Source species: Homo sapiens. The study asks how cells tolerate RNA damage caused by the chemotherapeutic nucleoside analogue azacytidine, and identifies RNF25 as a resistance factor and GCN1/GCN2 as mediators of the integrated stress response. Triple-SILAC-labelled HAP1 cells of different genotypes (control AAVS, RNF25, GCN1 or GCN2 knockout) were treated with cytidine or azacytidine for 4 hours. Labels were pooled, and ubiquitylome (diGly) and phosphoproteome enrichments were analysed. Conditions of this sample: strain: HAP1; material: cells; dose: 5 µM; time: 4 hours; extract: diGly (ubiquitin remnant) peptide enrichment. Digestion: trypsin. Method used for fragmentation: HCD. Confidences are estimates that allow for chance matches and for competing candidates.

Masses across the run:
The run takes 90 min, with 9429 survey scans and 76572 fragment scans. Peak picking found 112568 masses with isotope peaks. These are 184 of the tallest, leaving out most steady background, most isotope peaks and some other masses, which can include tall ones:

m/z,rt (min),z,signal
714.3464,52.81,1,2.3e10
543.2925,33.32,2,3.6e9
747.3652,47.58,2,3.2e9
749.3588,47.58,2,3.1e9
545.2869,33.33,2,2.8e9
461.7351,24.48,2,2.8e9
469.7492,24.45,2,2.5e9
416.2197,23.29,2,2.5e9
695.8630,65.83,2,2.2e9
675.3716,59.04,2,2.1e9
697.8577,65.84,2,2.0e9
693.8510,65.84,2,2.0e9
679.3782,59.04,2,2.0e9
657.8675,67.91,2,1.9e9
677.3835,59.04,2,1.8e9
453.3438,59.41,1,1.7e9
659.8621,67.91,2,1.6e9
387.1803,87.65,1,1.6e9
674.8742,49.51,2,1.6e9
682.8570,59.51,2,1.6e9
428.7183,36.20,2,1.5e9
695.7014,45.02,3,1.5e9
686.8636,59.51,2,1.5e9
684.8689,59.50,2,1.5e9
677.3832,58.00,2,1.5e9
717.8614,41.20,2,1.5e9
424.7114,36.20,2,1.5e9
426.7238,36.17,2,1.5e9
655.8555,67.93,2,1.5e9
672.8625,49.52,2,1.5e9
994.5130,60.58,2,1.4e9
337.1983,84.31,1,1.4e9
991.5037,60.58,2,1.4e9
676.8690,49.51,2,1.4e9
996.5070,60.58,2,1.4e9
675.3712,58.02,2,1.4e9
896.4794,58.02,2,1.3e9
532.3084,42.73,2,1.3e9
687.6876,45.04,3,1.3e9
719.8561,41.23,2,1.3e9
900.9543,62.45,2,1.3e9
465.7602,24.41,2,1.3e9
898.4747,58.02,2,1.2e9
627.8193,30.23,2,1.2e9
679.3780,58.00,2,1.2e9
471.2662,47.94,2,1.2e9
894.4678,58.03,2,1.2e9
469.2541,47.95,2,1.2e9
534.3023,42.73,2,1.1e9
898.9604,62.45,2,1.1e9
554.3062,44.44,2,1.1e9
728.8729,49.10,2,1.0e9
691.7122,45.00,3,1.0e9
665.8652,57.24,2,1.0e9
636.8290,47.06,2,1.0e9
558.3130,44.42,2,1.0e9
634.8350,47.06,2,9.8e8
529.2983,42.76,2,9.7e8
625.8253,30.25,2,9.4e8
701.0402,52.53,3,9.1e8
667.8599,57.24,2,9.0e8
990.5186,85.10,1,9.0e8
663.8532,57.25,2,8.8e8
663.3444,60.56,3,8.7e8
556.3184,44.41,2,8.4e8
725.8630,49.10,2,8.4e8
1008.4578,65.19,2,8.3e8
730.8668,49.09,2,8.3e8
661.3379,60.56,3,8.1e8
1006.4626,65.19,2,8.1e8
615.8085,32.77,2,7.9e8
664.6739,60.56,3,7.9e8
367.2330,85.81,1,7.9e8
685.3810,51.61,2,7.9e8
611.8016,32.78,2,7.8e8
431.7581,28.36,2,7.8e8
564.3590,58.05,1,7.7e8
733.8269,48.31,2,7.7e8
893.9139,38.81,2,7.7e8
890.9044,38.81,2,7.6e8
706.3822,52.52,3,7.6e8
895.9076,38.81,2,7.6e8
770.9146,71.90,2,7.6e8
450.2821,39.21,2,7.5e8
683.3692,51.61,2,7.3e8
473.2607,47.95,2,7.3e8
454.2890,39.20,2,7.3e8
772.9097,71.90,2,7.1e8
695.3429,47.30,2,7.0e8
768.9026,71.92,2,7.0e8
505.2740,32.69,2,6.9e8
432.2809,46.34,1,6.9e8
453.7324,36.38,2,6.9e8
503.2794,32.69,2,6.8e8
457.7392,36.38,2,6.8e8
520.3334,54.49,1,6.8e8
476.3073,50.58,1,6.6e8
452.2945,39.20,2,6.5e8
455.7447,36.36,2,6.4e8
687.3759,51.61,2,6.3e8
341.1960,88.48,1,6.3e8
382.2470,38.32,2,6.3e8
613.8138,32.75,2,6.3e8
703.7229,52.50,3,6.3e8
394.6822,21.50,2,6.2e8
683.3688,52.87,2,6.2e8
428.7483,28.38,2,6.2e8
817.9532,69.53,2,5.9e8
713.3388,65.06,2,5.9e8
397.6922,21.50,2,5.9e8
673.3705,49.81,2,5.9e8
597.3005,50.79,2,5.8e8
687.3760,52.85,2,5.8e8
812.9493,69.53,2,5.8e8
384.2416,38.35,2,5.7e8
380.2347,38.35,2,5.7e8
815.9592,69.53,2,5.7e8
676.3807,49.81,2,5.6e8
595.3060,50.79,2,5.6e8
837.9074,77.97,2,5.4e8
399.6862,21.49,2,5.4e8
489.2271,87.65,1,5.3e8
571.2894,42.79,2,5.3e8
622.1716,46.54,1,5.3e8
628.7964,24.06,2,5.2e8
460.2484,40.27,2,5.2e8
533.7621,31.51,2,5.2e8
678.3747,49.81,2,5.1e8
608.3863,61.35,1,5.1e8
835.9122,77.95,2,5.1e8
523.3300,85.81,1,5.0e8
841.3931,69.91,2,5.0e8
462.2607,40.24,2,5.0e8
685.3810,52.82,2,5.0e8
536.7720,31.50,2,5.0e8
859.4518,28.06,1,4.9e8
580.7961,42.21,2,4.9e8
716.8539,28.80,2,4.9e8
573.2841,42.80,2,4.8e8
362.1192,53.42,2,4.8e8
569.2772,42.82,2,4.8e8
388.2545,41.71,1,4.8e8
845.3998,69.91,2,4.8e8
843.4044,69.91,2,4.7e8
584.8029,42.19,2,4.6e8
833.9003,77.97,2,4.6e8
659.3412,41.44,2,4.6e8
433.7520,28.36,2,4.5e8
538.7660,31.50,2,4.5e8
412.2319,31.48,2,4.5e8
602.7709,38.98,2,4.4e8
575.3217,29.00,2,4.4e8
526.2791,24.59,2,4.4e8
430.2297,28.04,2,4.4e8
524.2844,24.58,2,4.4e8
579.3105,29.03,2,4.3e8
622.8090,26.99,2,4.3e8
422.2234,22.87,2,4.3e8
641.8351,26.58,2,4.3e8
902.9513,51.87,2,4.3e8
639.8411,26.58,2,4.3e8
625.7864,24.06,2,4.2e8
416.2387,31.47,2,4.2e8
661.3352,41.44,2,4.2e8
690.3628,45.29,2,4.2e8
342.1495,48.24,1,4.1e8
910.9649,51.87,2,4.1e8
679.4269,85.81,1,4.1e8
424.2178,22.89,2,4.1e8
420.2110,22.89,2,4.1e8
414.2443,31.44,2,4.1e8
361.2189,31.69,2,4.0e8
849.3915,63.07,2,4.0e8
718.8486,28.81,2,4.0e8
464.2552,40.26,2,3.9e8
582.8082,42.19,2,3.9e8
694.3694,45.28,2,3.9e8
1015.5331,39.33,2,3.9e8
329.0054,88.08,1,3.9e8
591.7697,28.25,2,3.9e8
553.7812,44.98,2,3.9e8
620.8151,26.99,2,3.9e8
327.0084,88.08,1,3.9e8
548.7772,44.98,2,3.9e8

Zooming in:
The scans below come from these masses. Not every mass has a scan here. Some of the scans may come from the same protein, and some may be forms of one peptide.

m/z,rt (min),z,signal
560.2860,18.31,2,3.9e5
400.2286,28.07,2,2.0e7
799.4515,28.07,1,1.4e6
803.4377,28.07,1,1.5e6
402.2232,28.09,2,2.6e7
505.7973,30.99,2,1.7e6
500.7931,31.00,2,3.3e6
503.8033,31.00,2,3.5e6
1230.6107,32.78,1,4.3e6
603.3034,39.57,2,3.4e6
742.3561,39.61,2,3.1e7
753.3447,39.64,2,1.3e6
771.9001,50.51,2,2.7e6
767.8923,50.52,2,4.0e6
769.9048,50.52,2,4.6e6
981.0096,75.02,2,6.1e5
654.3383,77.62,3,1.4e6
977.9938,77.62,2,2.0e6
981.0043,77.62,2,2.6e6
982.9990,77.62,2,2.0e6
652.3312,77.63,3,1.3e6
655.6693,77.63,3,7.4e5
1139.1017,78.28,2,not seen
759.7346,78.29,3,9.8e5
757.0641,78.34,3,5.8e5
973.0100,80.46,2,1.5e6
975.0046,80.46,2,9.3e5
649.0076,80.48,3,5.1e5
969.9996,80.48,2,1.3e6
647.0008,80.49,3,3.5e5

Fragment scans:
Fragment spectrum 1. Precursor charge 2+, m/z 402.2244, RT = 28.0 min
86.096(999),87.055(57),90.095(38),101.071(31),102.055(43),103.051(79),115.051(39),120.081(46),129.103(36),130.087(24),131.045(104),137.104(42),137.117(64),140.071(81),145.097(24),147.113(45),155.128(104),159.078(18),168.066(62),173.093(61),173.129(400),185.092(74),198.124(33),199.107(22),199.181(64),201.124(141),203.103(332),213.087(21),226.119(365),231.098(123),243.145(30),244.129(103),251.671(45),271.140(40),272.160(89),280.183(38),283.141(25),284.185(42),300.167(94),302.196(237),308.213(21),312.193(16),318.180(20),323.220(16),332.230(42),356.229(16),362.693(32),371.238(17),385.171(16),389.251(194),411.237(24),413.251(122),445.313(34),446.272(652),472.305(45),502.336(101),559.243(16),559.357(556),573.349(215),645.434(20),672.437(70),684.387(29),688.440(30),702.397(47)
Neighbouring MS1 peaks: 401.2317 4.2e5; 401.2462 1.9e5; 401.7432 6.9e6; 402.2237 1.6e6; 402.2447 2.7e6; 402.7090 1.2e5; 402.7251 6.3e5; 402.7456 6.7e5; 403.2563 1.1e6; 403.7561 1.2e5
Labelled peaks:
155.128 → y1
302.196 → y2
472.305 → y4
573.349 → y5
702.397 → y6
231.098 → b2
137.117 → y1-H2O
284.185 → y2-H2O
684.387 → y6-H2O
213.087 → b2-H2O
385.171 → b4-H2O
203.103 → a2
102.055 → imm E
120.081 → imm F
Ranked matches:
1) TETAVFK[Label:13C(6)15N(2)] (confidence 0.99)
Source protein: Serine/threonine-protein phosphatase 6 regulatory subunit 3 (PPP6R3, Q5H9R7)

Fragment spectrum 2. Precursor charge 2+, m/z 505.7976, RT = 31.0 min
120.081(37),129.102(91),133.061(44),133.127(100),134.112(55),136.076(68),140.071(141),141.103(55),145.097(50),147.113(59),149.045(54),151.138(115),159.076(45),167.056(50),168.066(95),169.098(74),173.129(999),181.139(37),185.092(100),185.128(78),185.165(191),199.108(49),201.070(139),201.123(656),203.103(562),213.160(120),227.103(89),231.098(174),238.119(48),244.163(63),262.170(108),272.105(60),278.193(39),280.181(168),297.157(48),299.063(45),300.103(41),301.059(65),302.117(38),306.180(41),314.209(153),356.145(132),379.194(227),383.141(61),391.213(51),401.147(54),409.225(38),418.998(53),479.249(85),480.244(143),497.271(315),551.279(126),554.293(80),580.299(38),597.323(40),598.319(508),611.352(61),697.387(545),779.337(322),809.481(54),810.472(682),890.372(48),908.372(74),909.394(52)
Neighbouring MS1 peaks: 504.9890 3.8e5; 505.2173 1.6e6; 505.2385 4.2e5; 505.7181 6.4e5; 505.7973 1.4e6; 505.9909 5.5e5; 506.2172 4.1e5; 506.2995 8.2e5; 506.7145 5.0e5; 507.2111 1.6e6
Labelled peaks:
185.128 → y1
497.271 → y4
598.319 → y5
697.387 → y6
810.472 → y7
201.123 → b2
314.209 → b3
480.244 → y4-NH3
173.129 → a2
185.092 → int. PS
185.165 → int. VI-CO
199.108 → int. TP
213.160 → int. VI
Ranked matches:
1) TVIVTPSQR[Label:13C(6)15N(4)] (confidence 0.99)
Source protein: Phosphoenolpyruvate carboxykinase [GTP], mitochondrial (PCK2, Q16822)

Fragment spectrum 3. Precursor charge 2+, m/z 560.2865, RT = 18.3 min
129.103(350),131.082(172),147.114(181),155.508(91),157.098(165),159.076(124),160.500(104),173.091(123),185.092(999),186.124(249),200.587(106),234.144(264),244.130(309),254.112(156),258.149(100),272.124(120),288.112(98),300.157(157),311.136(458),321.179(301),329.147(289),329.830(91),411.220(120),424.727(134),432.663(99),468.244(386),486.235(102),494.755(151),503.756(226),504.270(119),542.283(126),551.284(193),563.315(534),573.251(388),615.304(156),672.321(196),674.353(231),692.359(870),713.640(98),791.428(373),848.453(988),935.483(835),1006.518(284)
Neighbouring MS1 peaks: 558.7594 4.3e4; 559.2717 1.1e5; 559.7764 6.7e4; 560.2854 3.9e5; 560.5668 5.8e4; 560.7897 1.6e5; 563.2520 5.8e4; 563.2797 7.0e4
Labelled peaks:
147.114 → y1
234.144 → y2
321.179 → y3
563.315 → y4
692.359 → y5
791.428 → y6
848.453 → y7
424.727 → y7++
935.483 → y8
468.244 → y8++
1006.518 → y9
503.756 → y9++
185.092 → b2
272.124 → b3
329.147 → b4
129.103 → y1-H2O
674.353 → y5-H2O
494.755 → y9-H2O++
254.112 → b3-H2O
311.136 → b4-H2O
157.098 → a2
244.130 → a3
551.284 → precursor-H2O++
131.082 → int. AS-CO
159.076 → int. AS
Ranked matches:
1) [Acetyl]-AASGVEK[GG]SSK (confidence 0.99)
Source protein: Kelch-like protein 7 (KLHL7, Q8IXQ5)

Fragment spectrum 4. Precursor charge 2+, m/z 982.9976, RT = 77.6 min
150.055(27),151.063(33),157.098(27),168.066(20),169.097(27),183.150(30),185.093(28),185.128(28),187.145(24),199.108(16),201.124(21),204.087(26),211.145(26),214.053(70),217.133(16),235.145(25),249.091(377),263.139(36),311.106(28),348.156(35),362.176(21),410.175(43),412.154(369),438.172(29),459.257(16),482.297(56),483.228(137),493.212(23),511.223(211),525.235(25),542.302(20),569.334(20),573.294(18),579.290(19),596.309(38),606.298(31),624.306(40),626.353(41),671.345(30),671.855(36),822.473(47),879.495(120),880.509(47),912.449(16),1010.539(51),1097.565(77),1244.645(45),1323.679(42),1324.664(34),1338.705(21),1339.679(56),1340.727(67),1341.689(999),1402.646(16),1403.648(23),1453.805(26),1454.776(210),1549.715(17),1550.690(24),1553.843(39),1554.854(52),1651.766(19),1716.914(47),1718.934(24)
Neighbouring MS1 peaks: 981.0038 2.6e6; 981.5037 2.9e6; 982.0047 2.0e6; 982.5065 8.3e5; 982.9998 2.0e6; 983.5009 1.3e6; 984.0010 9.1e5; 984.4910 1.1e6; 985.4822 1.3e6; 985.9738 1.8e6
Labelled peaks:
185.128 → y1
482.297 → y4
569.334 → y5
626.353 → y6
822.473 → y8
879.495 → y9
1010.539 → y10
1097.565 → y11
1244.645 → y12
1341.689 → y13
671.345 → y13++
1454.776 → y14
1553.843 → y15
1716.914 → y16
249.091 → b2
412.154 → b3
511.223 → b4
624.306 → b5
1323.679 → y13-H2O
1324.664 → y13-NH3
185.093 → b2-CH4SO
348.156 → b3-CH4SO
493.212 → b4-H2O
606.298 → b5-H2O
483.228 → a4
596.309 → a5
157.098 → int. VG
183.150 → int. LP-CO
201.124 → int. LS
211.145 → int. LP
235.145 → int. YV-CO
263.139 → int. YV
311.106 → int. M[Oxidation]Y
410.175 → int. M[Oxidation]YV
1554.854 → y15 isotope
Ranked matches:
1) TM[Oxidation]YVLPFSMGPVGSPLSR[Label:13C(6)15N(4)] (confidence 0.99)
Source protein: Phosphoenolpyruvate carboxykinase [GTP], mitochondrial (PCK2, Q16822)

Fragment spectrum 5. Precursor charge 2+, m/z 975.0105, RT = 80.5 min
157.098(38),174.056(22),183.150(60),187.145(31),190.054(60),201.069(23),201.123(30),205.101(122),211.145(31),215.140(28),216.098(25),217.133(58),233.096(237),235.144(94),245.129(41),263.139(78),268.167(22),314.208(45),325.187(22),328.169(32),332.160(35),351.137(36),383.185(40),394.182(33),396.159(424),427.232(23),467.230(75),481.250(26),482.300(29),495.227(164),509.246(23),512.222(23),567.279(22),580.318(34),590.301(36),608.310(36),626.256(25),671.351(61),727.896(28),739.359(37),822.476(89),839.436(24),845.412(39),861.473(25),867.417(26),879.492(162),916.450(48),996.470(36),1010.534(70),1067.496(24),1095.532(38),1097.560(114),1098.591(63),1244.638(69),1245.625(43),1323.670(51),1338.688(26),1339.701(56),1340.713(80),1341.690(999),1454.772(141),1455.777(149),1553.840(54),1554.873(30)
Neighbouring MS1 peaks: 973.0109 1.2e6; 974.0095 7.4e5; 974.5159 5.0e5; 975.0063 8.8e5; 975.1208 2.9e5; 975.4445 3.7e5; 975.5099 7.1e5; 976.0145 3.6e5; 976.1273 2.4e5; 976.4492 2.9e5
Against scan 4, this peptide measures about 15.97 Da lighter. Recurring here: that scan's y9, y10, y11, y12, y13, y13++, y14 and y15.
Labelled peaks:
482.300 → y4
822.476 → y8
879.492 → y9
1010.534 → y10
1097.560 → y11
1244.638 → y12
1341.690 → y13
671.351 → y13++
1454.772 → y14
727.896 → y14++
1553.840 → y15
233.096 → b2
396.159 → b3
495.227 → b4
608.310 → b5
1323.670 → b12
861.473 → y9-H2O
590.301 → b5-H2O
205.101 → a2
467.230 → a4
580.318 → a5
157.098 → int. VG
183.150 → int. LP-CO
201.123 → int. LS
211.145 → int. LP
217.133 → int. PF-CO
235.144 → int. YV-CO
245.129 → int. PF
263.139 → int. YV
332.160 → int. PFS
394.182 → int. MYV
1455.777 → y14 isotope
Ranked matches:
1) TMYVLPFSMGPVGSPLSR[Label:13C(6)15N(4)] (confidence 0.90)
Source protein: Phosphoenolpyruvate carboxykinase [GTP], mitochondrial (PCK2, Q16822)

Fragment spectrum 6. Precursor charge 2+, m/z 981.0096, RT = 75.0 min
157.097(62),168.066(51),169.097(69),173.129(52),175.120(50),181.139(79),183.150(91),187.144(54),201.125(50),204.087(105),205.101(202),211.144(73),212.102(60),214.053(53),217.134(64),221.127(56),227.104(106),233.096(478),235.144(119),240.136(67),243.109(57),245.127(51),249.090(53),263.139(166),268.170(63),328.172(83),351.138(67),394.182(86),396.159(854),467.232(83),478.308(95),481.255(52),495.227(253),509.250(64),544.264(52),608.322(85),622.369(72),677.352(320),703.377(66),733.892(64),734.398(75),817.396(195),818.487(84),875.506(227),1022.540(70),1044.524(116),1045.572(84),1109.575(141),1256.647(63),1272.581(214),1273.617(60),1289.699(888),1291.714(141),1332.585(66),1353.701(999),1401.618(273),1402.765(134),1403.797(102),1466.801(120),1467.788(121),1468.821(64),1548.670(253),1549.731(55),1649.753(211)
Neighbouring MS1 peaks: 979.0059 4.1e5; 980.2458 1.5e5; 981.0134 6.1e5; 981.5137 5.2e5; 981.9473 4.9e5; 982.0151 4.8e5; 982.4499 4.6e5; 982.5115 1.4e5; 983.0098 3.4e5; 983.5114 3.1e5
Compared with scan 4, the neutral mass is about 3.98 Da lighter. Shifted by that mass: scan 4's y6 to 622.369, y8 to 818.487, y9 to 875.506.
Labelled peaks:
181.139 → y1
268.170 → y2
478.308 → y4
622.369 → y6
818.487 → y8
875.506 → y9
1022.540 → y10
1109.575 → y11
1256.647 → y12
1353.701 → y13
677.352 → y13++
733.892 → y14++
233.096 → b2
396.159 → b3
495.227 → b4
1045.572 → y11-CH4SO
1289.699 → y13-CH4SO
205.101 → a2
467.232 → a4
157.097 → int. VG
173.129 → int. LS-CO
183.150 → int. LP-CO
201.125 → int. LS
211.144 → int. LP
217.134 → int. PF-CO
235.144 → int. YV-CO
245.127 → int. PF
263.139 → int. YV
394.182 → int. MYV
734.398 → y14++ isotope
Ranked matches:
1) TMYVLPFSM[Oxidation]GPVGSPLSR[Label:13C(6)] (confidence 0.99)
Source protein: Phosphoenolpyruvate carboxykinase [GTP], mitochondrial (PCK2, Q16822)

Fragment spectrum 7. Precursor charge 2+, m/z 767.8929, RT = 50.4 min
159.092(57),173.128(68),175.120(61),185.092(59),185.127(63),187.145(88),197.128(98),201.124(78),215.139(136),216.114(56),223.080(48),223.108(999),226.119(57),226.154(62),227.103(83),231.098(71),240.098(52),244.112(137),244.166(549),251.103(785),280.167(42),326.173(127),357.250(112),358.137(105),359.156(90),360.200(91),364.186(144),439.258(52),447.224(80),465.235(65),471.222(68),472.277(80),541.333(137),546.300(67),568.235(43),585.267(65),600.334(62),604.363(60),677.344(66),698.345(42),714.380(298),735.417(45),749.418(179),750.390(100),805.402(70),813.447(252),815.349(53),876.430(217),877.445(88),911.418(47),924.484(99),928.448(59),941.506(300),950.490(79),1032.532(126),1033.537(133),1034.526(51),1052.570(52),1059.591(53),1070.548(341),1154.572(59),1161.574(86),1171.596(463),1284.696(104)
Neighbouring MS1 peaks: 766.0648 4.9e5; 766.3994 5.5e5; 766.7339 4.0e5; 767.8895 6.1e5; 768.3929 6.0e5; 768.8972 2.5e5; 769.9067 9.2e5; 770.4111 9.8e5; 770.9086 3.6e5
Labelled peaks:
244.166 → y2
357.250 → y3
472.277 → y4
600.334 → y5
714.380 → y6
813.447 → y7
941.506 → y8
1070.548 → y9
1171.596 → y10
251.103 → b2
364.186 → b3
465.235 → b4
226.154 → y2-H2O
924.484 → y8-NH3
1154.572 → y10-NH3
447.224 → b4-H2O
223.108 → a2
187.145 → int. LT-CO
197.128 → int. LT-H2O
215.139 → int. LT
231.098 → int. TE
326.173 → int. DLP
358.137 → int. NQD
359.156 → int. TEQ
471.222 → int. EQVN
Ranked matches:
1) SYLTEQVNQDLPK (confidence 0.99)
Source protein: Phosphoenolpyruvate carboxykinase [GTP], mitochondrial (PCK2, Q16822)

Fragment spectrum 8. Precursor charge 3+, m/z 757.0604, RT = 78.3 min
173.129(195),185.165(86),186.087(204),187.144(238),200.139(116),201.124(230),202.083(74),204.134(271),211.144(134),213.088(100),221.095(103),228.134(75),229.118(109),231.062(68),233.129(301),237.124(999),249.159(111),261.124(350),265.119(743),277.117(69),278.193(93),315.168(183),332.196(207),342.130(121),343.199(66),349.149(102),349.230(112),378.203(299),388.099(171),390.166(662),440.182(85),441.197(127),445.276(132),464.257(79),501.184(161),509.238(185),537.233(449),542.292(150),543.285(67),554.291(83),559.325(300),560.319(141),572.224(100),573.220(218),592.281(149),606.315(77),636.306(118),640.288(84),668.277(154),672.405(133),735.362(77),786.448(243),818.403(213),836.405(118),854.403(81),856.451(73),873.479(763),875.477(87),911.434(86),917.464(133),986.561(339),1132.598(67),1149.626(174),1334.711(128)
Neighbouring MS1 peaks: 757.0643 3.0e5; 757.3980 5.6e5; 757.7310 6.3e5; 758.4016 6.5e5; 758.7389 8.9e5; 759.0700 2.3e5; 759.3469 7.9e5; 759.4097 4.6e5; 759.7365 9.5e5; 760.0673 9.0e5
Labelled peaks:
204.134 → y2
332.196 → y3
445.276 → y4
559.325 → y5
672.405 → y6
786.448 → y7
873.479 → y8
986.561 → y9
1149.626 → y10
1334.711 → y12
265.119 → b2
378.203 → b3
606.315 → b5
735.362 → b6
836.405 → b7
315.168 → y3-NH3
542.292 → y5-NH3
856.451 → y8-NH3
1132.598 → y10-NH3
818.403 → b7-H2O
917.464 → b8-H2O
237.124 → a2
173.129 → int. TV-CO
186.087 → int. GQ
200.139 → int. NI-CO
201.124 → int. TV
202.083 → int. SN
228.134 → int. NI
229.118 → int. VE
349.149 → int. GQY
Ranked matches:
1) TYIVEETVGQYLSNINLQGK (confidence 0.99)
Source protein: Protein odr-4 homolog (ODR4, Q5SWX8)

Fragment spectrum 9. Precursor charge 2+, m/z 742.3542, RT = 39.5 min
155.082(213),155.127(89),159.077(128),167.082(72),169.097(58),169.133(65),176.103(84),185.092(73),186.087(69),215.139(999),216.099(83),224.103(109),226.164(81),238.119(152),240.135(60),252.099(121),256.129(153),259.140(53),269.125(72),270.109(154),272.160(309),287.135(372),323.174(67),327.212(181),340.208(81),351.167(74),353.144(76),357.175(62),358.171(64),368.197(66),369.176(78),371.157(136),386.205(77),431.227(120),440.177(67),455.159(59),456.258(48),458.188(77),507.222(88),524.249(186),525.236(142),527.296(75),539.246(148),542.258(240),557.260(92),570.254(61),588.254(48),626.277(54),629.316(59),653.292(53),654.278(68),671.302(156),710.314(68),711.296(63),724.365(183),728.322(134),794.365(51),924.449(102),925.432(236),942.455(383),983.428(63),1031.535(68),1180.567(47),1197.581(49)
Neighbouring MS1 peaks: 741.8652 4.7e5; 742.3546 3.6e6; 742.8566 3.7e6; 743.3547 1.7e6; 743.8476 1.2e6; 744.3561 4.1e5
Labelled peaks:
215.139 → y2
272.160 → y3
386.205 → y4
942.455 → y10
1197.581 → y13
159.077 → b2
287.135 → b3
542.258 → b6
369.176 → y4-NH3
924.449 → y10-H2O
925.432 → y10-NH3
269.125 → b3-H2O
270.109 → b3-NH3
524.249 → b6-H2O
525.236 → b6-NH3
259.140 → a3
155.082 → int. PG
167.082 → int. PS-H2O
169.097 → int. AP
185.092 → int. PS
186.087 → int. GQ
238.119 → int. PSA-H2O
256.129 → int. PSA
358.171 → int. SVNG
371.157 → int. PGDT
458.188 → int. PGDTS
557.260 → int. PGDTSV
Ranked matches:
1) TGQPSAPGDTSVNGPV (confidence 0.90)
Source protein: Serine/threonine-protein phosphatase 6 regulatory subunit 3 (PPP6R3, Q5H9R7)

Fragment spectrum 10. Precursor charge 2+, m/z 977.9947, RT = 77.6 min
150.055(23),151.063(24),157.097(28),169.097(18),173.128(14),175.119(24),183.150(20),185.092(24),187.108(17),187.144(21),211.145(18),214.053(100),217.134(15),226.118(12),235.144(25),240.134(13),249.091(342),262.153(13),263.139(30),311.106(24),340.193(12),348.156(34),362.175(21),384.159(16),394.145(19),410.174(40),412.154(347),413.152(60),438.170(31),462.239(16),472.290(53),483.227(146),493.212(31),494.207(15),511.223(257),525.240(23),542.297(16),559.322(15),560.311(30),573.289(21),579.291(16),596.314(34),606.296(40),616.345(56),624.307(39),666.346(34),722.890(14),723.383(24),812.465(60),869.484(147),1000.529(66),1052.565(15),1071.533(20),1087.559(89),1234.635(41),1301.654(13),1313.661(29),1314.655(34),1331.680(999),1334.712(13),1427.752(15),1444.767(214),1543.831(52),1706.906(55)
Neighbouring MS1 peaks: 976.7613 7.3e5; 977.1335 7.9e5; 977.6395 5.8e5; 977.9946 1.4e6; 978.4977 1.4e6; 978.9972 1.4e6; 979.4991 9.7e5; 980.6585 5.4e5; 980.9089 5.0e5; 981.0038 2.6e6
Relative to scan 6, the neutral mass is about 6.03 Da lighter. Moved by the same mass: that scan's y4 to 472.290, y6 to 616.345, y8 to 812.465, y9 to 869.484.
Labelled peaks:
175.119 → y1
262.153 → y2
472.290 → y4
559.322 → y5
616.345 → y6
812.465 → y8
869.484 → y9
1000.529 → y10
1087.559 → y11
1234.635 → y12
1331.680 → y13
666.346 → y13++
1444.767 → y14
722.890 → y14++
1543.831 → y15
1706.906 → y16
249.091 → b2
412.154 → b3
511.223 → b4
624.307 → b5
542.297 → y5-NH3
1313.661 → y13-H2O
1314.655 → y13-NH3
1427.752 → y14-NH3
185.092 → b2-CH4SO
348.156 → b3-CH4SO
394.145 → b3-H2O
493.212 → b4-H2O
560.311 → b5-CH4SO
606.296 → b5-H2O
384.159 → a3
483.227 → a4
596.314 → a5
157.097 → int. VG
183.150 → int. LP-CO
211.145 → int. LP
235.144 → int. YV-CO
263.139 → int. YV
311.106 → int. M[Oxidation]Y
410.174 → int. M[Oxidation]YV
Ranked matches:
1) TM[Oxidation]YVLPFSMGPVGSPLSR (confidence 0.99)
Source protein: Phosphoenolpyruvate carboxykinase [GTP], mitochondrial (PCK2, Q16822)

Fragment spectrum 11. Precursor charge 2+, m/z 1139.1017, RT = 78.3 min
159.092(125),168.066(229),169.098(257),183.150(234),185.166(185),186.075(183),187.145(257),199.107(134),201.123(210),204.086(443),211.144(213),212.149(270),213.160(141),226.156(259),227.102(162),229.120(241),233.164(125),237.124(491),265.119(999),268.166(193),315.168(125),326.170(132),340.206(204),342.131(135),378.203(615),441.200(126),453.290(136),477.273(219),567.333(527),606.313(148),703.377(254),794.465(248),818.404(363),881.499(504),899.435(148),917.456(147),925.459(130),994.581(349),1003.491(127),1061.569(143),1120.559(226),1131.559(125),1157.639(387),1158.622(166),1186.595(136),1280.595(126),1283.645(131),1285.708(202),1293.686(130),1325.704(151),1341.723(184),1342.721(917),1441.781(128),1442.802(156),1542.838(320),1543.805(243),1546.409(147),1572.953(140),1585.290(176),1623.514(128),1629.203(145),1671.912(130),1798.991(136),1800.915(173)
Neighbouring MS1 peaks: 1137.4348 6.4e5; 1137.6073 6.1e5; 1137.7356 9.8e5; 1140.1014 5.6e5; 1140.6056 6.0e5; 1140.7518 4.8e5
Against scan 8, this peptide measures about 8.03 Da heavier. Recurring here: scan 8's b2, b3 and b5. Shifted by that mass: scan 8's y7 to 794.465, y8 to 881.499, y9 to 994.581, y10 to 1157.639, y12 to 1342.721.
Labelled peaks:
212.149 → y2
340.206 → y3
453.290 → y4
567.333 → y5
794.465 → y7
881.499 → y8
994.581 → y9
1157.639 → y10
1285.708 → y11
1342.721 → y12
1441.781 → y13
1542.838 → y14
1671.912 → y15
1800.915 → y16
265.119 → b2
378.203 → b3
477.273 → b4
606.313 → b5
1120.559 → b10
1325.704 → y12-NH3
818.404 → b7-H2O
917.456 → b8-H2O
237.124 → a2
185.166 → int. IV-CO
201.123 → int. TV
213.160 → int. IV
229.120 → int. VE
315.168 → int. LSN
Ranked matches:
1) TYIVEETVGQYLSNINLQGK[Label:13C(6)15N(2)] (confidence 0.99)
Source protein: Protein odr-4 homolog (ODR4, Q5SWX8)

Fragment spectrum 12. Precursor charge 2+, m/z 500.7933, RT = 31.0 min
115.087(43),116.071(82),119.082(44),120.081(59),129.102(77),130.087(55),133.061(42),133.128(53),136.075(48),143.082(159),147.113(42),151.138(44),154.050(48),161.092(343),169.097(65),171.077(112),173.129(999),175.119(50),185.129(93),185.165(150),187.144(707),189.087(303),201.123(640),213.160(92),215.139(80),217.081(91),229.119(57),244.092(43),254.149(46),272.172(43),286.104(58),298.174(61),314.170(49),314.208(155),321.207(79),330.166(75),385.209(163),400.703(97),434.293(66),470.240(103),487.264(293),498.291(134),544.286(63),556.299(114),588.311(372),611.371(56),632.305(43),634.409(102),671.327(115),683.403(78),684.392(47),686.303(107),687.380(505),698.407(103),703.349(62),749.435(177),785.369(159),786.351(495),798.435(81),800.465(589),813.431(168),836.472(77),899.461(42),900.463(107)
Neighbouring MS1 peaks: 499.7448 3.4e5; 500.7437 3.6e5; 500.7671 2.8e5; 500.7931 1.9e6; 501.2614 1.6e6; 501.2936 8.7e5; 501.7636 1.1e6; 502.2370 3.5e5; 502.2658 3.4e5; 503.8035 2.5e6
Against scan 2, this peptide measures about 10.01 Da lighter. The peaks in common include that scan's b2 and b3. Moved by the same mass: that scan's y1 to 175.119, y4 to 487.264, y5 to 588.311, y6 to 687.380, y7 to 800.465.
Labelled peaks:
175.119 → y1
487.264 → y4
588.311 → y5
687.380 → y6
800.465 → y7
201.123 → b2
314.208 → b3
611.371 → b6
698.407 → b7
470.240 → y4-NH3
173.129 → a2
298.174 → int. VTP
385.209 → int. VTPS
Ranked matches:
1) TVIVTPSQR (confidence 0.99)
Source protein: Phosphoenolpyruvate carboxykinase [GTP], mitochondrial (PCK2, Q16822)

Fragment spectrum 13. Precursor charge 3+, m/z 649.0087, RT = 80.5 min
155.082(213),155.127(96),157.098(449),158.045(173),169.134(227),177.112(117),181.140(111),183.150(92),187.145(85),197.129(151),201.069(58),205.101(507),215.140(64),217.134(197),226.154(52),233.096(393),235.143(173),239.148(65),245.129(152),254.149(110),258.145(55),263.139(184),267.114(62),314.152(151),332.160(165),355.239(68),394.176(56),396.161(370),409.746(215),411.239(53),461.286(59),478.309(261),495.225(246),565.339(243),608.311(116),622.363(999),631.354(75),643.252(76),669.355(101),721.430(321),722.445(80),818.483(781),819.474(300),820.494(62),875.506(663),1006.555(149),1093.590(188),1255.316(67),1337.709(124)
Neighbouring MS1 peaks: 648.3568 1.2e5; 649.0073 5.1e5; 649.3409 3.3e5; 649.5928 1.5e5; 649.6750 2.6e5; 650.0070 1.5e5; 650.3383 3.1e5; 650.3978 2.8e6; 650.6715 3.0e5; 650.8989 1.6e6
Against scan 6, this peptide measures about 16.00 Da lighter. Shared peaks include scan 6's b2, b3, b4, y1, y4, y6, y8 and y9. Shifted by that mass, divided by the ion's charge: that scan's y10 to 1006.555, y11 to 1093.590, y13 to 1337.709, y13++ to 669.355.
Labelled peaks:
181.140 → y1
478.309 → y4
565.339 → y5
622.363 → y6
721.430 → y7
818.483 → y8
409.746 → y8++
875.506 → y9
1006.555 → y10
1093.590 → y11
1337.709 → y13
669.355 → y13++
233.096 → b2
396.161 → b3
495.225 → b4
608.311 → b5
461.286 → y4-NH3
205.101 → a2
155.082 → int. GP
157.098 → int. VG
169.134 → int. PV-CO
197.129 → int. PV
217.134 → int. PF-CO
235.143 → int. YV-CO
245.129 → int. PF
254.149 → int. GPV
263.139 → int. YV
314.152 → int. PFS-H2O
332.160 → int. PFS
Ranked matches:
1) TMYVLPFSMGPVGSPLSR[Label:13C(6)] (confidence 0.99)
Source protein: Phosphoenolpyruvate carboxykinase [GTP], mitochondrial (PCK2, Q16822)

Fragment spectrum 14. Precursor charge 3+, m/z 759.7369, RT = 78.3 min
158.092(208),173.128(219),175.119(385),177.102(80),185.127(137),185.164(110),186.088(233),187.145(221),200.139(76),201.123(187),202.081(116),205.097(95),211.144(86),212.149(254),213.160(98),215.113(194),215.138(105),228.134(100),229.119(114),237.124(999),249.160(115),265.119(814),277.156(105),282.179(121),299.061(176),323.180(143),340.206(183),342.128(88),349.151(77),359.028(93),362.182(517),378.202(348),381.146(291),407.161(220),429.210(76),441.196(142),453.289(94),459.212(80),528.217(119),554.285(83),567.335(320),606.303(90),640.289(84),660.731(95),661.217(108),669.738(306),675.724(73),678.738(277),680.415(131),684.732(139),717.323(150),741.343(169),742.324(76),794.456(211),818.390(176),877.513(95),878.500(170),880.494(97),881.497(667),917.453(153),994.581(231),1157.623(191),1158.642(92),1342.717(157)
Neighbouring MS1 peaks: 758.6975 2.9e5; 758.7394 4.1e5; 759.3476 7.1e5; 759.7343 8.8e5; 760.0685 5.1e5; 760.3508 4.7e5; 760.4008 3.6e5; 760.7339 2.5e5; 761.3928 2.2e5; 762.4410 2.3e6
The same neutral mass as scan 11, in a different charge state and at about the same time. Recurring here: scan 11's y3, y4, y5, y7, y8, y9, y10 and y12.
Labelled peaks:
212.149 → y2
340.206 → y3
453.289 → y4
567.335 → y5
680.415 → y6
794.456 → y7
881.497 → y8
994.581 → y9
1157.623 → y10
1342.717 → y12
265.119 → b2
378.202 → b3
606.303 → b5
323.180 → y3-NH3
818.390 → b7-H2O
917.453 → b8-H2O
237.124 → a2
158.092 → int. GQ-CO
173.128 → int. TV-CO
185.164 → int. IV-CO
186.088 → int. GQ
200.139 → int. NI-CO
201.123 → int. TV
202.081 → int. SN
213.160 → int. IV
228.134 → int. NI
229.119 → int. VE
249.160 → int. YI-CO
277.156 → int. YI
349.151 → int. GQY
429.210 → int. SNIN
Ranked matches:
1) TYIVEETVGQYLSNINLQGK[Label:13C(6)15N(2)] (confidence 0.99)
Source protein: Protein odr-4 homolog (ODR4, Q5SWX8)

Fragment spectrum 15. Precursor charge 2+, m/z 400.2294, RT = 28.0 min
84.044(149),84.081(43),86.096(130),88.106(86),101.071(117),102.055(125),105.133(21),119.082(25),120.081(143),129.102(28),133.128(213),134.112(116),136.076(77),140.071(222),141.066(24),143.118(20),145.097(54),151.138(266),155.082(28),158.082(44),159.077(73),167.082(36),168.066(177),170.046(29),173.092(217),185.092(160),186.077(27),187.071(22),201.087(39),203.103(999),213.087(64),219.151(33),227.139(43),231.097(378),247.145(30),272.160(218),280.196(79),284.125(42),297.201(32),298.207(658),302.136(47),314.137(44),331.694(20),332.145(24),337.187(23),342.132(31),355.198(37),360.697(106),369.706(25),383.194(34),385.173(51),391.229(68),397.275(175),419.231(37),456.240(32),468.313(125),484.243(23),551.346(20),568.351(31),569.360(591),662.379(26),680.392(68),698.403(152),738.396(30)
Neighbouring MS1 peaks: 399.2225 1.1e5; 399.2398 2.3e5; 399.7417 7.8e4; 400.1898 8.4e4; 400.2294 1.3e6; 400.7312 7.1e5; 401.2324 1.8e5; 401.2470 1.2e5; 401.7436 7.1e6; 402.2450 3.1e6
Relative to scan 1, this peptide measures about 3.99 Da lighter. The peaks in common include that scan's b2. Shifted by that mass: that scan's y1 to 151.138, y2 to 298.207, y4 to 468.313, y5 to 569.360, y6 to 698.403.
Labelled peaks:
151.138 → y1
298.207 → y2
397.275 → y3
468.313 → y4
569.360 → y5
698.403 → y6
231.097 → b2
332.145 → b3
133.128 → y1-H2O
134.112 → y1-NH3
280.196 → y2-H2O
551.346 → y5-H2O
680.392 → y6-H2O
213.087 → b2-H2O
314.137 → b3-H2O
385.173 → b4-H2O
484.243 → b5-H2O
203.103 → a2
145.097 → int. TA-CO
155.082 → int. TA-H2O
173.092 → int. TA
219.151 → int. VF-CO
247.145 → int. VF
272.160 → int. TAV
284.125 → int. ETA-H2O
302.136 → int. ETA
419.231 → int. TAVF
84.044 → imm E-H2O
102.055 → imm E
120.081 → imm F
Ranked matches:
1) TETAVFK[Label:2H(4)] (confidence 0.99)
Source protein: Serine/threonine-protein phosphatase 6 regulatory subunit 3 (PPP6R3, Q5H9R7)

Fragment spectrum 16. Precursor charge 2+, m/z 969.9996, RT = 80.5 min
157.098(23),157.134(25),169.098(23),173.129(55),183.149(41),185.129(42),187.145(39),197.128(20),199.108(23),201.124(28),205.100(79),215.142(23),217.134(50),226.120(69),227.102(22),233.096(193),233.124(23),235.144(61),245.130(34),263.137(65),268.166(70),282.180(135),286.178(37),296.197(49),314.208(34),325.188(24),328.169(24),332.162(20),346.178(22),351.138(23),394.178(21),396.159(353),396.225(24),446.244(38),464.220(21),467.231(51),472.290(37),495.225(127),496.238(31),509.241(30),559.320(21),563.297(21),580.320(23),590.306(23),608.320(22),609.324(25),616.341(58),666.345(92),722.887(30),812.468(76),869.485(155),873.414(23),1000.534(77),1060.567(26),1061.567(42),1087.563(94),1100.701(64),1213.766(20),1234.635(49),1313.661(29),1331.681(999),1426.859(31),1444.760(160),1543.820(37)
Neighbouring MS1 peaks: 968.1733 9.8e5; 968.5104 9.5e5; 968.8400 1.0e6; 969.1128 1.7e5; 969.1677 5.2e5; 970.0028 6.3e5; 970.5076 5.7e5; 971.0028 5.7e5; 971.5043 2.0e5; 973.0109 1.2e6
Relative to scan 13, this peptide measures about 6.02 Da lighter. Recurring here: scan 13's b2, b3, b4 and b5. Shifted by that mass: scan 13's y4 to 472.290, y5 to 559.320, y6 to 616.341, y8 to 812.468, y9 to 869.485.
Labelled peaks:
472.290 → y4
559.320 → y5
616.341 → y6
812.468 → y8
869.485 → y9
1000.534 → y10
1087.563 → y11
1234.635 → y12
1331.681 → y13
666.345 → y13++
1444.760 → y14
722.887 → y14++
1543.820 → y15
233.096 → b2
396.159 → b3
495.225 → b4
608.320 → b5
1313.661 → y13-H2O
590.306 → b5-H2O
205.100 → a2
467.231 → a4
580.320 → a5
157.098 → int. VG
173.129 → int. LS-CO
197.128 → int. PV
201.124 → int. LS
217.134 → int. PF-CO
235.144 → int. YV-CO
245.130 → int. PF
263.137 → int. YV
332.162 → int. PFS
394.178 → int. MYV
Ranked matches:
1) TMYVLPFSMGPVGSPLSR (confidence 0.99)
Source protein: Phosphoenolpyruvate carboxykinase [GTP], mitochondrial (PCK2, Q16822)

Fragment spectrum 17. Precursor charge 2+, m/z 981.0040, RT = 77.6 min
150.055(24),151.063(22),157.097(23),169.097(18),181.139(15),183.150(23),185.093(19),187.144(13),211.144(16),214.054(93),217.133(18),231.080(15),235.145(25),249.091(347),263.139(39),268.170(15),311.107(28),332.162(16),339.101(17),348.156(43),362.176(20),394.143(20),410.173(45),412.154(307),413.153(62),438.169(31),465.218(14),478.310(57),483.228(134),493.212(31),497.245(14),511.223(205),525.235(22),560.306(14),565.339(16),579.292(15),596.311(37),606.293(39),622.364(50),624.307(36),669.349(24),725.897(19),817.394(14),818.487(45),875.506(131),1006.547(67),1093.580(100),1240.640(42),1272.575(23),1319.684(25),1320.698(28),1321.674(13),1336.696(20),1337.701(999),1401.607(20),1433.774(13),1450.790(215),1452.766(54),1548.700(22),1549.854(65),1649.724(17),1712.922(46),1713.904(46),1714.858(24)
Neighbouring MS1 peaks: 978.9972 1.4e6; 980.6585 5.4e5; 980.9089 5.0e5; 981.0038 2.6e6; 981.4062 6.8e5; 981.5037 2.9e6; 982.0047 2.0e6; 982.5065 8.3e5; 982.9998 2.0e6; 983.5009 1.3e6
The same precursor as scan 6, but 3 min later. A modification may sit on another residue here, which would move the fragments between the two sites. The peaks in common include scan 6's y1, y2, y4, y6, y8 and y9.
Labelled peaks:
181.139 → y1
268.170 → y2
478.310 → y4
565.339 → y5
622.364 → y6
818.487 → y8
875.506 → y9
1006.547 → y10
1093.580 → y11
1240.640 → y12
1337.701 → y13
669.349 → y13++
1450.790 → y14
725.897 → y14++
1549.854 → y15
1712.922 → y16
249.091 → b2
412.154 → b3
511.223 → b4
624.307 → b5
1319.684 → y13-H2O
185.093 → b2-CH4SO
231.080 → b2-H2O
348.156 → b3-CH4SO
394.143 → b3-H2O
493.212 → b4-H2O
560.306 → b5-CH4SO
606.293 → b5-H2O
483.228 → a4
596.311 → a5
157.097 → int. VG
183.150 → int. LP-CO
211.144 → int. LP
235.145 → int. YV-CO
263.139 → int. YV
311.107 → int. M[Oxidation]Y
332.162 → int. PFS
410.173 → int. M[Oxidation]YV
1320.698 → y13-H2O isotope
Ranked matches:
1) TM[Oxidation]YVLPFSMGPVGSPLSR[Label:13C(6)] (confidence 0.99)
Source protein: Phosphoenolpyruvate carboxykinase [GTP], mitochondrial (PCK2, Q16822)

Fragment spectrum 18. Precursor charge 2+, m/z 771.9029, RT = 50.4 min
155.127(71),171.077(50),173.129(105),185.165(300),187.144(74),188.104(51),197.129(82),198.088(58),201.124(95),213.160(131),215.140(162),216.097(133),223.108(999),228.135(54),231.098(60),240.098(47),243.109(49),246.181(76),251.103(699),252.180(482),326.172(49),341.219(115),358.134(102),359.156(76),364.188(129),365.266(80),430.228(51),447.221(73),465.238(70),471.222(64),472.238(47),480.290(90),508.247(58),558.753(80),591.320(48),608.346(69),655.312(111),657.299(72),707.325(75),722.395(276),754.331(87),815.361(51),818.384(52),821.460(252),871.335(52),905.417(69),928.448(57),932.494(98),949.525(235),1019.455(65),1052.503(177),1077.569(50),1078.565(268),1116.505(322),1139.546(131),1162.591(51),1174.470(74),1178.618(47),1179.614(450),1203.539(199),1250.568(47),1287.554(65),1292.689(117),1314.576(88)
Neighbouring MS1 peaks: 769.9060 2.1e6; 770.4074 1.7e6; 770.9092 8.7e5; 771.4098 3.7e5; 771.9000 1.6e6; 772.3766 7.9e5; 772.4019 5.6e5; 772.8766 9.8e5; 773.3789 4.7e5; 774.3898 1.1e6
Against scan 7, the neutral mass is about 8.02 Da heavier. Shared peaks include that scan's b2, b3 and b4. Shifted by that mass: that scan's y2 to 252.180, y3 to 365.266, y4 to 480.290, y5 to 608.346, y6 to 722.395.
Labelled peaks:
155.127 → y1
252.180 → y2
365.266 → y3
480.290 → y4
608.346 → y5
722.395 → y6
821.460 → y7
949.525 → y8
1078.565 → y9
1179.614 → y10
1292.689 → y11
251.103 → b2
364.188 → b3
465.238 → b4
591.320 → y5-NH3
932.494 → y8-NH3
1162.591 → y10-NH3
447.221 → b4-H2O
223.108 → a2
187.144 → int. LT-CO
197.129 → int. LT-H2O
215.140 → int. LT
228.135 → int. QV
231.098 → int. TE
243.109 → int. NQ
326.172 → int. DLP
358.134 → int. NQD
359.156 → int. TEQ
471.222 → int. EQVN
472.238 → int. LTEQ
Ranked matches:
1) SYLTEQVNQDLPK[Label:13C(6)15N(2)] (confidence 0.99)
Source protein: Phosphoenolpyruvate carboxykinase [GTP], mitochondrial (PCK2, Q16822)

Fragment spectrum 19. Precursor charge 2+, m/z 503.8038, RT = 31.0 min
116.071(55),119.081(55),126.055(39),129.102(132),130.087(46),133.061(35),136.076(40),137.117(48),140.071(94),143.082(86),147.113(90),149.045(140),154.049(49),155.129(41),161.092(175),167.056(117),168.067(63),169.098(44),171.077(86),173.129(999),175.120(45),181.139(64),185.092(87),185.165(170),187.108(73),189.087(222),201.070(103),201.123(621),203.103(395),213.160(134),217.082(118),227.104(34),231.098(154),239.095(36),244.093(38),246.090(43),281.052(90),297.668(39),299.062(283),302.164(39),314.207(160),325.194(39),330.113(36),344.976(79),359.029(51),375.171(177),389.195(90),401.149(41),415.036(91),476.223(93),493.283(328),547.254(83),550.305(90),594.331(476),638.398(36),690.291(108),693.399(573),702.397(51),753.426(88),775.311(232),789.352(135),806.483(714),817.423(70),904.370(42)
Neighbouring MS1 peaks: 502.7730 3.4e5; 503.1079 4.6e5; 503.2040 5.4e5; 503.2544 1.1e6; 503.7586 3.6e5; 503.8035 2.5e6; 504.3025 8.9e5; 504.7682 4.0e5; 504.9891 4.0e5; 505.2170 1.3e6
Relative to scan 12, this peptide measures about 6.02 Da heavier. The peaks in common include that scan's b2 and b3. Shifted by that mass: scan 12's y1 to 181.139, y4 to 493.283, y5 to 594.331, y6 to 693.399, y7 to 806.483.
Labelled peaks:
181.139 → y1
493.283 → y4
594.331 → y5
297.668 → y5++
693.399 → y6
806.483 → y7
201.123 → b2
314.207 → b3
173.129 → a2
185.092 → int. PS
185.165 → int. VI-CO
213.160 → int. VI
Ranked matches:
1) TVIVTPSQR[Label:13C(6)] (confidence 0.99)
Source protein: Phosphoenolpyruvate carboxykinase [GTP], mitochondrial (PCK2, Q16822)

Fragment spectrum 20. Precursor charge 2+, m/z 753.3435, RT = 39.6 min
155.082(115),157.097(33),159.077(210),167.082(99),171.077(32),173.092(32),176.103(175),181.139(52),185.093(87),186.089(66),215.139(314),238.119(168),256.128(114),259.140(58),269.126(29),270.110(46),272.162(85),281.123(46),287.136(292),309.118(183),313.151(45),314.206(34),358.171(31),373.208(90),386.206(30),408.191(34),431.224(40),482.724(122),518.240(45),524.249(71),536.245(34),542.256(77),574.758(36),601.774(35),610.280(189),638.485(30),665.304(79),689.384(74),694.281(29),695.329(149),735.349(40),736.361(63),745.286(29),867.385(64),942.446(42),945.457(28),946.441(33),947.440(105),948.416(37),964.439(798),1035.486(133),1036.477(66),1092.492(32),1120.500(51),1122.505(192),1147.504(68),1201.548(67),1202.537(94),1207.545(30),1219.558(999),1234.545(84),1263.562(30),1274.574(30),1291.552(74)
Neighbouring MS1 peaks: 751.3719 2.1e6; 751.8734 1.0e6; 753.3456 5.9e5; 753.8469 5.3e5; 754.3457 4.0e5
Against scan 9, the neutral mass is about 21.98 Da heavier. The peaks in common include that scan's b2, b3, b6, y2, y3 and y4. Shifted by that mass: that scan's y10 to 964.439, y13 to 1219.558.
Labelled peaks:
215.139 → y2
272.162 → y3
386.206 → y4
867.385 → y9
964.439 → y10
1035.486 → y11
1122.505 → y12
1219.558 → y13
159.077 → b2
287.136 → b3
542.256 → b6
1120.500 → b12
1234.545 → b13
1291.552 → b14
1201.548 → y13-H2O
1202.537 → y13-NH3
269.126 → b3-H2O
270.110 → b3-NH3
524.249 → b6-H2O
259.140 → a3
1092.492 → a12
1263.562 → a14
155.082 → int. PG
157.097 → int. PS-CO
167.082 → int. PS-H2O
185.093 → int. PS
186.089 → int. GQ
238.119 → int. PSA-H2O
256.128 → int. PSA
313.151 → int. QPS
358.171 → int. SVNG
Ranked matches:
1) TGQPSAPGDTSVNGPV plus a sodium ion in place of a proton (+21.982 Da), site not determined (confidence 0.90)
Source protein: Serine/threonine-protein phosphatase 6 regulatory subunit 3 (PPP6R3, Q5H9R7)

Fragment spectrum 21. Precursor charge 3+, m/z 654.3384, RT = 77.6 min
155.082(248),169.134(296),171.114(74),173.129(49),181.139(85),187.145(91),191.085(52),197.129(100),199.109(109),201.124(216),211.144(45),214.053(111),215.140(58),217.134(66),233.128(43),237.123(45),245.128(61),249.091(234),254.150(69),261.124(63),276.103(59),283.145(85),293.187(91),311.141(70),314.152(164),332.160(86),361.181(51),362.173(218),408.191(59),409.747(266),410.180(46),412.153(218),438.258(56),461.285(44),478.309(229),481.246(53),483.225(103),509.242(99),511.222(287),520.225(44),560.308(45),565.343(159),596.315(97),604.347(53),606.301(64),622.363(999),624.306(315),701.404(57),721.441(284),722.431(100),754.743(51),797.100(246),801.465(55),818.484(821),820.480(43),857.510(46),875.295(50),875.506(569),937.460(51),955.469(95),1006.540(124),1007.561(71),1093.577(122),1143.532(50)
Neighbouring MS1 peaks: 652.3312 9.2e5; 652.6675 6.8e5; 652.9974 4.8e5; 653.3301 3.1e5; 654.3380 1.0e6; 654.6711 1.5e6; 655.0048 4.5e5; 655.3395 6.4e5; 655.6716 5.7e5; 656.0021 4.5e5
Same neutral mass as scan 17, in a different charge state and at about the same time. The peaks in common include that scan's y1, y4, y5, y6, y8, y9, y10 and y11.
Labelled peaks:
181.139 → y1
478.309 → y4
565.343 → y5
622.363 → y6
721.441 → y7
818.484 → y8
409.747 → y8++
875.506 → y9
438.258 → y9++
1006.540 → y10
1093.577 → y11
249.091 → b2
412.153 → b3
511.222 → b4
624.306 → b5
955.469 → b8
1143.532 → b10
461.285 → y4-NH3
604.347 → y6-H2O
801.465 → y8-NH3
560.308 → b5-CH4SO
606.301 → b5-H2O
937.460 → b8-H2O
483.225 → a4
596.315 → a5
155.082 → int. GP
169.134 → int. PV-CO
173.129 → int. LS-CO
197.129 → int. PV
201.124 → int. LS
211.144 → int. LP
217.134 → int. PF-CO
245.128 → int. PF
254.150 → int. GPV
276.103 → int. SMG
314.152 → int. PFS-H2O
332.160 → int. PFS
520.225 → int. PFSMG
Ranked matches:
1) TM[Oxidation]YVLPFSMGPVGSPLSR[Label:13C(6)] (confidence 0.99)
Source protein: Phosphoenolpyruvate carboxykinase [GTP], mitochondrial (PCK2, Q16822)

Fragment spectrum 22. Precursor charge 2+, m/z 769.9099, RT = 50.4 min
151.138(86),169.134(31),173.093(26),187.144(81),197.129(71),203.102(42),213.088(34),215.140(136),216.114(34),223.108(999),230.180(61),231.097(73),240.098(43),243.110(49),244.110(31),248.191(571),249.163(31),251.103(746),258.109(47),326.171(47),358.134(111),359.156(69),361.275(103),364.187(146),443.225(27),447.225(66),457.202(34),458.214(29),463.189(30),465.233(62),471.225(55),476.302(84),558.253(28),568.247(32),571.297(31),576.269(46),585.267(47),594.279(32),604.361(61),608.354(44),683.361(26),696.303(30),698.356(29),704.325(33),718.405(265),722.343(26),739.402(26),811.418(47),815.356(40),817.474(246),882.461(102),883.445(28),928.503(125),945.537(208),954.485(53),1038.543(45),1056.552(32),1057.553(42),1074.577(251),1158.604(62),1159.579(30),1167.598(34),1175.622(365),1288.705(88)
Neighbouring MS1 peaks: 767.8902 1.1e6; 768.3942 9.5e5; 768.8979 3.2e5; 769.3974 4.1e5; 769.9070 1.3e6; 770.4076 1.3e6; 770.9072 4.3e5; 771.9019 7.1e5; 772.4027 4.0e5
Compared with scan 7, this peptide measures about 4.03 Da heavier. The peaks in common include that scan's b2, b3 and b4. Shifted by that mass: that scan's y3 to 361.275, y4 to 476.302, y5 to 604.361, y6 to 718.405, y7 to 817.474.
Labelled peaks:
151.138 → y1
248.191 → y2
361.275 → y3
476.302 → y4
604.361 → y5
718.405 → y6
817.474 → y7
945.537 → y8
1074.577 → y9
1175.622 → y10
1288.705 → y11
251.103 → b2
364.187 → b3
465.233 → b4
594.279 → b5
722.343 → b6
230.180 → y2-H2O
928.503 → y8-NH3
1057.553 → y9-NH3
1158.604 → y10-NH3
447.225 → b4-H2O
576.269 → b5-H2O
704.325 → b6-H2O
223.108 → a2
187.144 → int. LT-CO
197.129 → int. LT-H2O
203.102 → int. TE-CO
213.088 → int. TE-H2O
215.140 → int. LT
231.097 → int. TE
240.098 → int. EQ-H2O
243.110 → int. NQ
258.109 → int. EQ
326.171 → int. DLP
358.134 → int. NQD
359.156 → int. TEQ
457.202 → int. VNQD
Ranked matches:
1) SYLTEQVNQDLPK[Label:2H(4)] (confidence 0.90)
Source protein: Phosphoenolpyruvate carboxykinase [GTP], mitochondrial (PCK2, Q16822)

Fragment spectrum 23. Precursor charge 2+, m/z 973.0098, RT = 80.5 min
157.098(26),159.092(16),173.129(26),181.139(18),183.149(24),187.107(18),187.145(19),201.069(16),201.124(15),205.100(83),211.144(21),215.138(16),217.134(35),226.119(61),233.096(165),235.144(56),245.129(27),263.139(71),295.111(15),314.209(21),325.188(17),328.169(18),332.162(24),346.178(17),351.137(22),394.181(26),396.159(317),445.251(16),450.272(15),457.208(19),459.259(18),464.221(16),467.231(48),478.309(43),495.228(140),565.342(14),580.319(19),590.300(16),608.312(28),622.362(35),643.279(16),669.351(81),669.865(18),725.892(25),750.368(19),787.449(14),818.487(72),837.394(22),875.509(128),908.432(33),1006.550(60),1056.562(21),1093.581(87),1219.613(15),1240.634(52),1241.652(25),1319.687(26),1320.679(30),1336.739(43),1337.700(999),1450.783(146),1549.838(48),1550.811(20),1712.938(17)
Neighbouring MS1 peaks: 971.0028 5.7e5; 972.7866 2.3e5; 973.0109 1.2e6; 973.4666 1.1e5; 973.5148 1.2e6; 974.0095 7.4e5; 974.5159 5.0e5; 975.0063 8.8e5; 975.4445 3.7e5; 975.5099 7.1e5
The same neutral mass as scan 13, at another charge and at about the same time. Shared peaks include scan 13's y5, y6, y8, y9, y10, y11, y13 and y13++.
Labelled peaks:
181.139 → y1
478.309 → y4
565.342 → y5
622.362 → y6
818.487 → y8
875.509 → y9
1006.550 → y10
1093.581 → y11
1240.634 → y12
1337.700 → y13
669.351 → y13++
1450.783 → y14
725.892 → y14++
1549.838 → y15
1712.938 → y16
233.096 → b2
396.159 → b3
495.228 → b4
608.312 → b5
1319.687 → y13-H2O
1320.679 → y13-NH3
590.300 → b5-H2O
205.100 → a2
467.231 → a4
580.319 → a5
157.098 → int. VG
173.129 → int. LS-CO
183.149 → int. LP-CO
201.124 → int. LS
211.144 → int. LP
217.134 → int. PF-CO
235.144 → int. YV-CO
245.129 → int. PF
263.139 → int. YV
295.111 → int. MY
332.162 → int. PFS
394.181 → int. MYV
Ranked matches:
1) TMYVLPFSMGPVGSPLSR[Label:13C(6)] (confidence 0.99)
Source protein: Phosphoenolpyruvate carboxykinase [GTP], mitochondrial (PCK2, Q16822)

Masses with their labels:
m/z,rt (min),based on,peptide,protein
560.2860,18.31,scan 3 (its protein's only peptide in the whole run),[Acetyl]-AASGVEK[GG]SSK,KLHL7 (rests on one peptide)
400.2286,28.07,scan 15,TETAVFK[Label:2H(4)],PPP6R3
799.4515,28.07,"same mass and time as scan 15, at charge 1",TETAVFK[Label:2H(4)],PPP6R3
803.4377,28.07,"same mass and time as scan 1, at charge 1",TETAVFK[Label:13C(6)15N(2)],PPP6R3
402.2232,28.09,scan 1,TETAVFK[Label:13C(6)15N(2)],PPP6R3
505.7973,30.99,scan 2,TVIVTPSQR[Label:13C(6)15N(4)],PCK2
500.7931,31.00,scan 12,TVIVTPSQR,PCK2
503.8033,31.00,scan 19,TVIVTPSQR[Label:13C(6)],PCK2
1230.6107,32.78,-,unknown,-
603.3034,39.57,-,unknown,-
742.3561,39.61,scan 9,TGQPSAPGDTSVNGPV,PPP6R3
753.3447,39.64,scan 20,TGQPSAPGDTSVNGPV + a sodium ion in place of a proton (+21.982 Da) (site open),PPP6R3
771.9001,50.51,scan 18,SYLTEQVNQDLPK[Label:13C(6)15N(2)],PCK2
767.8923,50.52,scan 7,SYLTEQVNQDLPK,PCK2
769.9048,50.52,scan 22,SYLTEQVNQDLPK[Label:2H(4)],PCK2
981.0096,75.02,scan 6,TMYVLPFSM[Oxidation]GPVGSPLSR[Label:13C(6)],PCK2
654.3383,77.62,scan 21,TM[Oxidation]YVLPFSMGPVGSPLSR[Label:13C(6)],PCK2
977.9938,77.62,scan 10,TM[Oxidation]YVLPFSMGPVGSPLSR,PCK2
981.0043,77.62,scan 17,TM[Oxidation]YVLPFSMGPVGSPLSR[Label:13C(6)],PCK2
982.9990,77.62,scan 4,TM[Oxidation]YVLPFSMGPVGSPLSR[Label:13C(6)15N(4)],PCK2
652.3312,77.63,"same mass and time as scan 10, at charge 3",TM[Oxidation]YVLPFSMGPVGSPLSR,PCK2
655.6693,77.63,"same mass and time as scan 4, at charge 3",TM[Oxidation]YVLPFSMGPVGSPLSR[Label:13C(6)15N(4)],PCK2
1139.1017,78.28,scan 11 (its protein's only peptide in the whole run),TYIVEETVGQYLSNINLQGK[Label:13C(6)15N(2)],ODR4 (rests on one peptide)
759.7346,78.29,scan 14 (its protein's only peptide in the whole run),TYIVEETVGQYLSNINLQGK[Label:13C(6)15N(2)],ODR4 (rests on one peptide)
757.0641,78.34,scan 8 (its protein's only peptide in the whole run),TYIVEETVGQYLSNINLQGK,ODR4 (rests on one peptide)
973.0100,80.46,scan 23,TMYVLPFSMGPVGSPLSR[Label:13C(6)],PCK2
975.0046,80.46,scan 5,TMYVLPFSMGPVGSPLSR[Label:13C(6)15N(4)],PCK2
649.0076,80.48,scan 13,TMYVLPFSMGPVGSPLSR[Label:13C(6)],PCK2
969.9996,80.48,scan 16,TMYVLPFSMGPVGSPLSR,PCK2
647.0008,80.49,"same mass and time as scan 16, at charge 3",TMYVLPFSMGPVGSPLSR,PCK2

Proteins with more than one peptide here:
- Scans 1, 9, 15 and 20: 2 peptides of Serine/threonine-protein phosphatase 6 regulatory subunit 3 (PPP6R3, Q5H9R7). These scans cover residues 810-816 and 858-873 of its 873 residues.
- Scans 2, 4, 5, 6, 7, 10, 12, 13, 16, 17, 18, 19, 21, 22 and 23: 3 peptides of Phosphoenolpyruvate carboxykinase [GTP], mitochondrial (PCK2, Q16822). These scans cover residues 109-117, 156-173 and 612-624 of its 640 residues.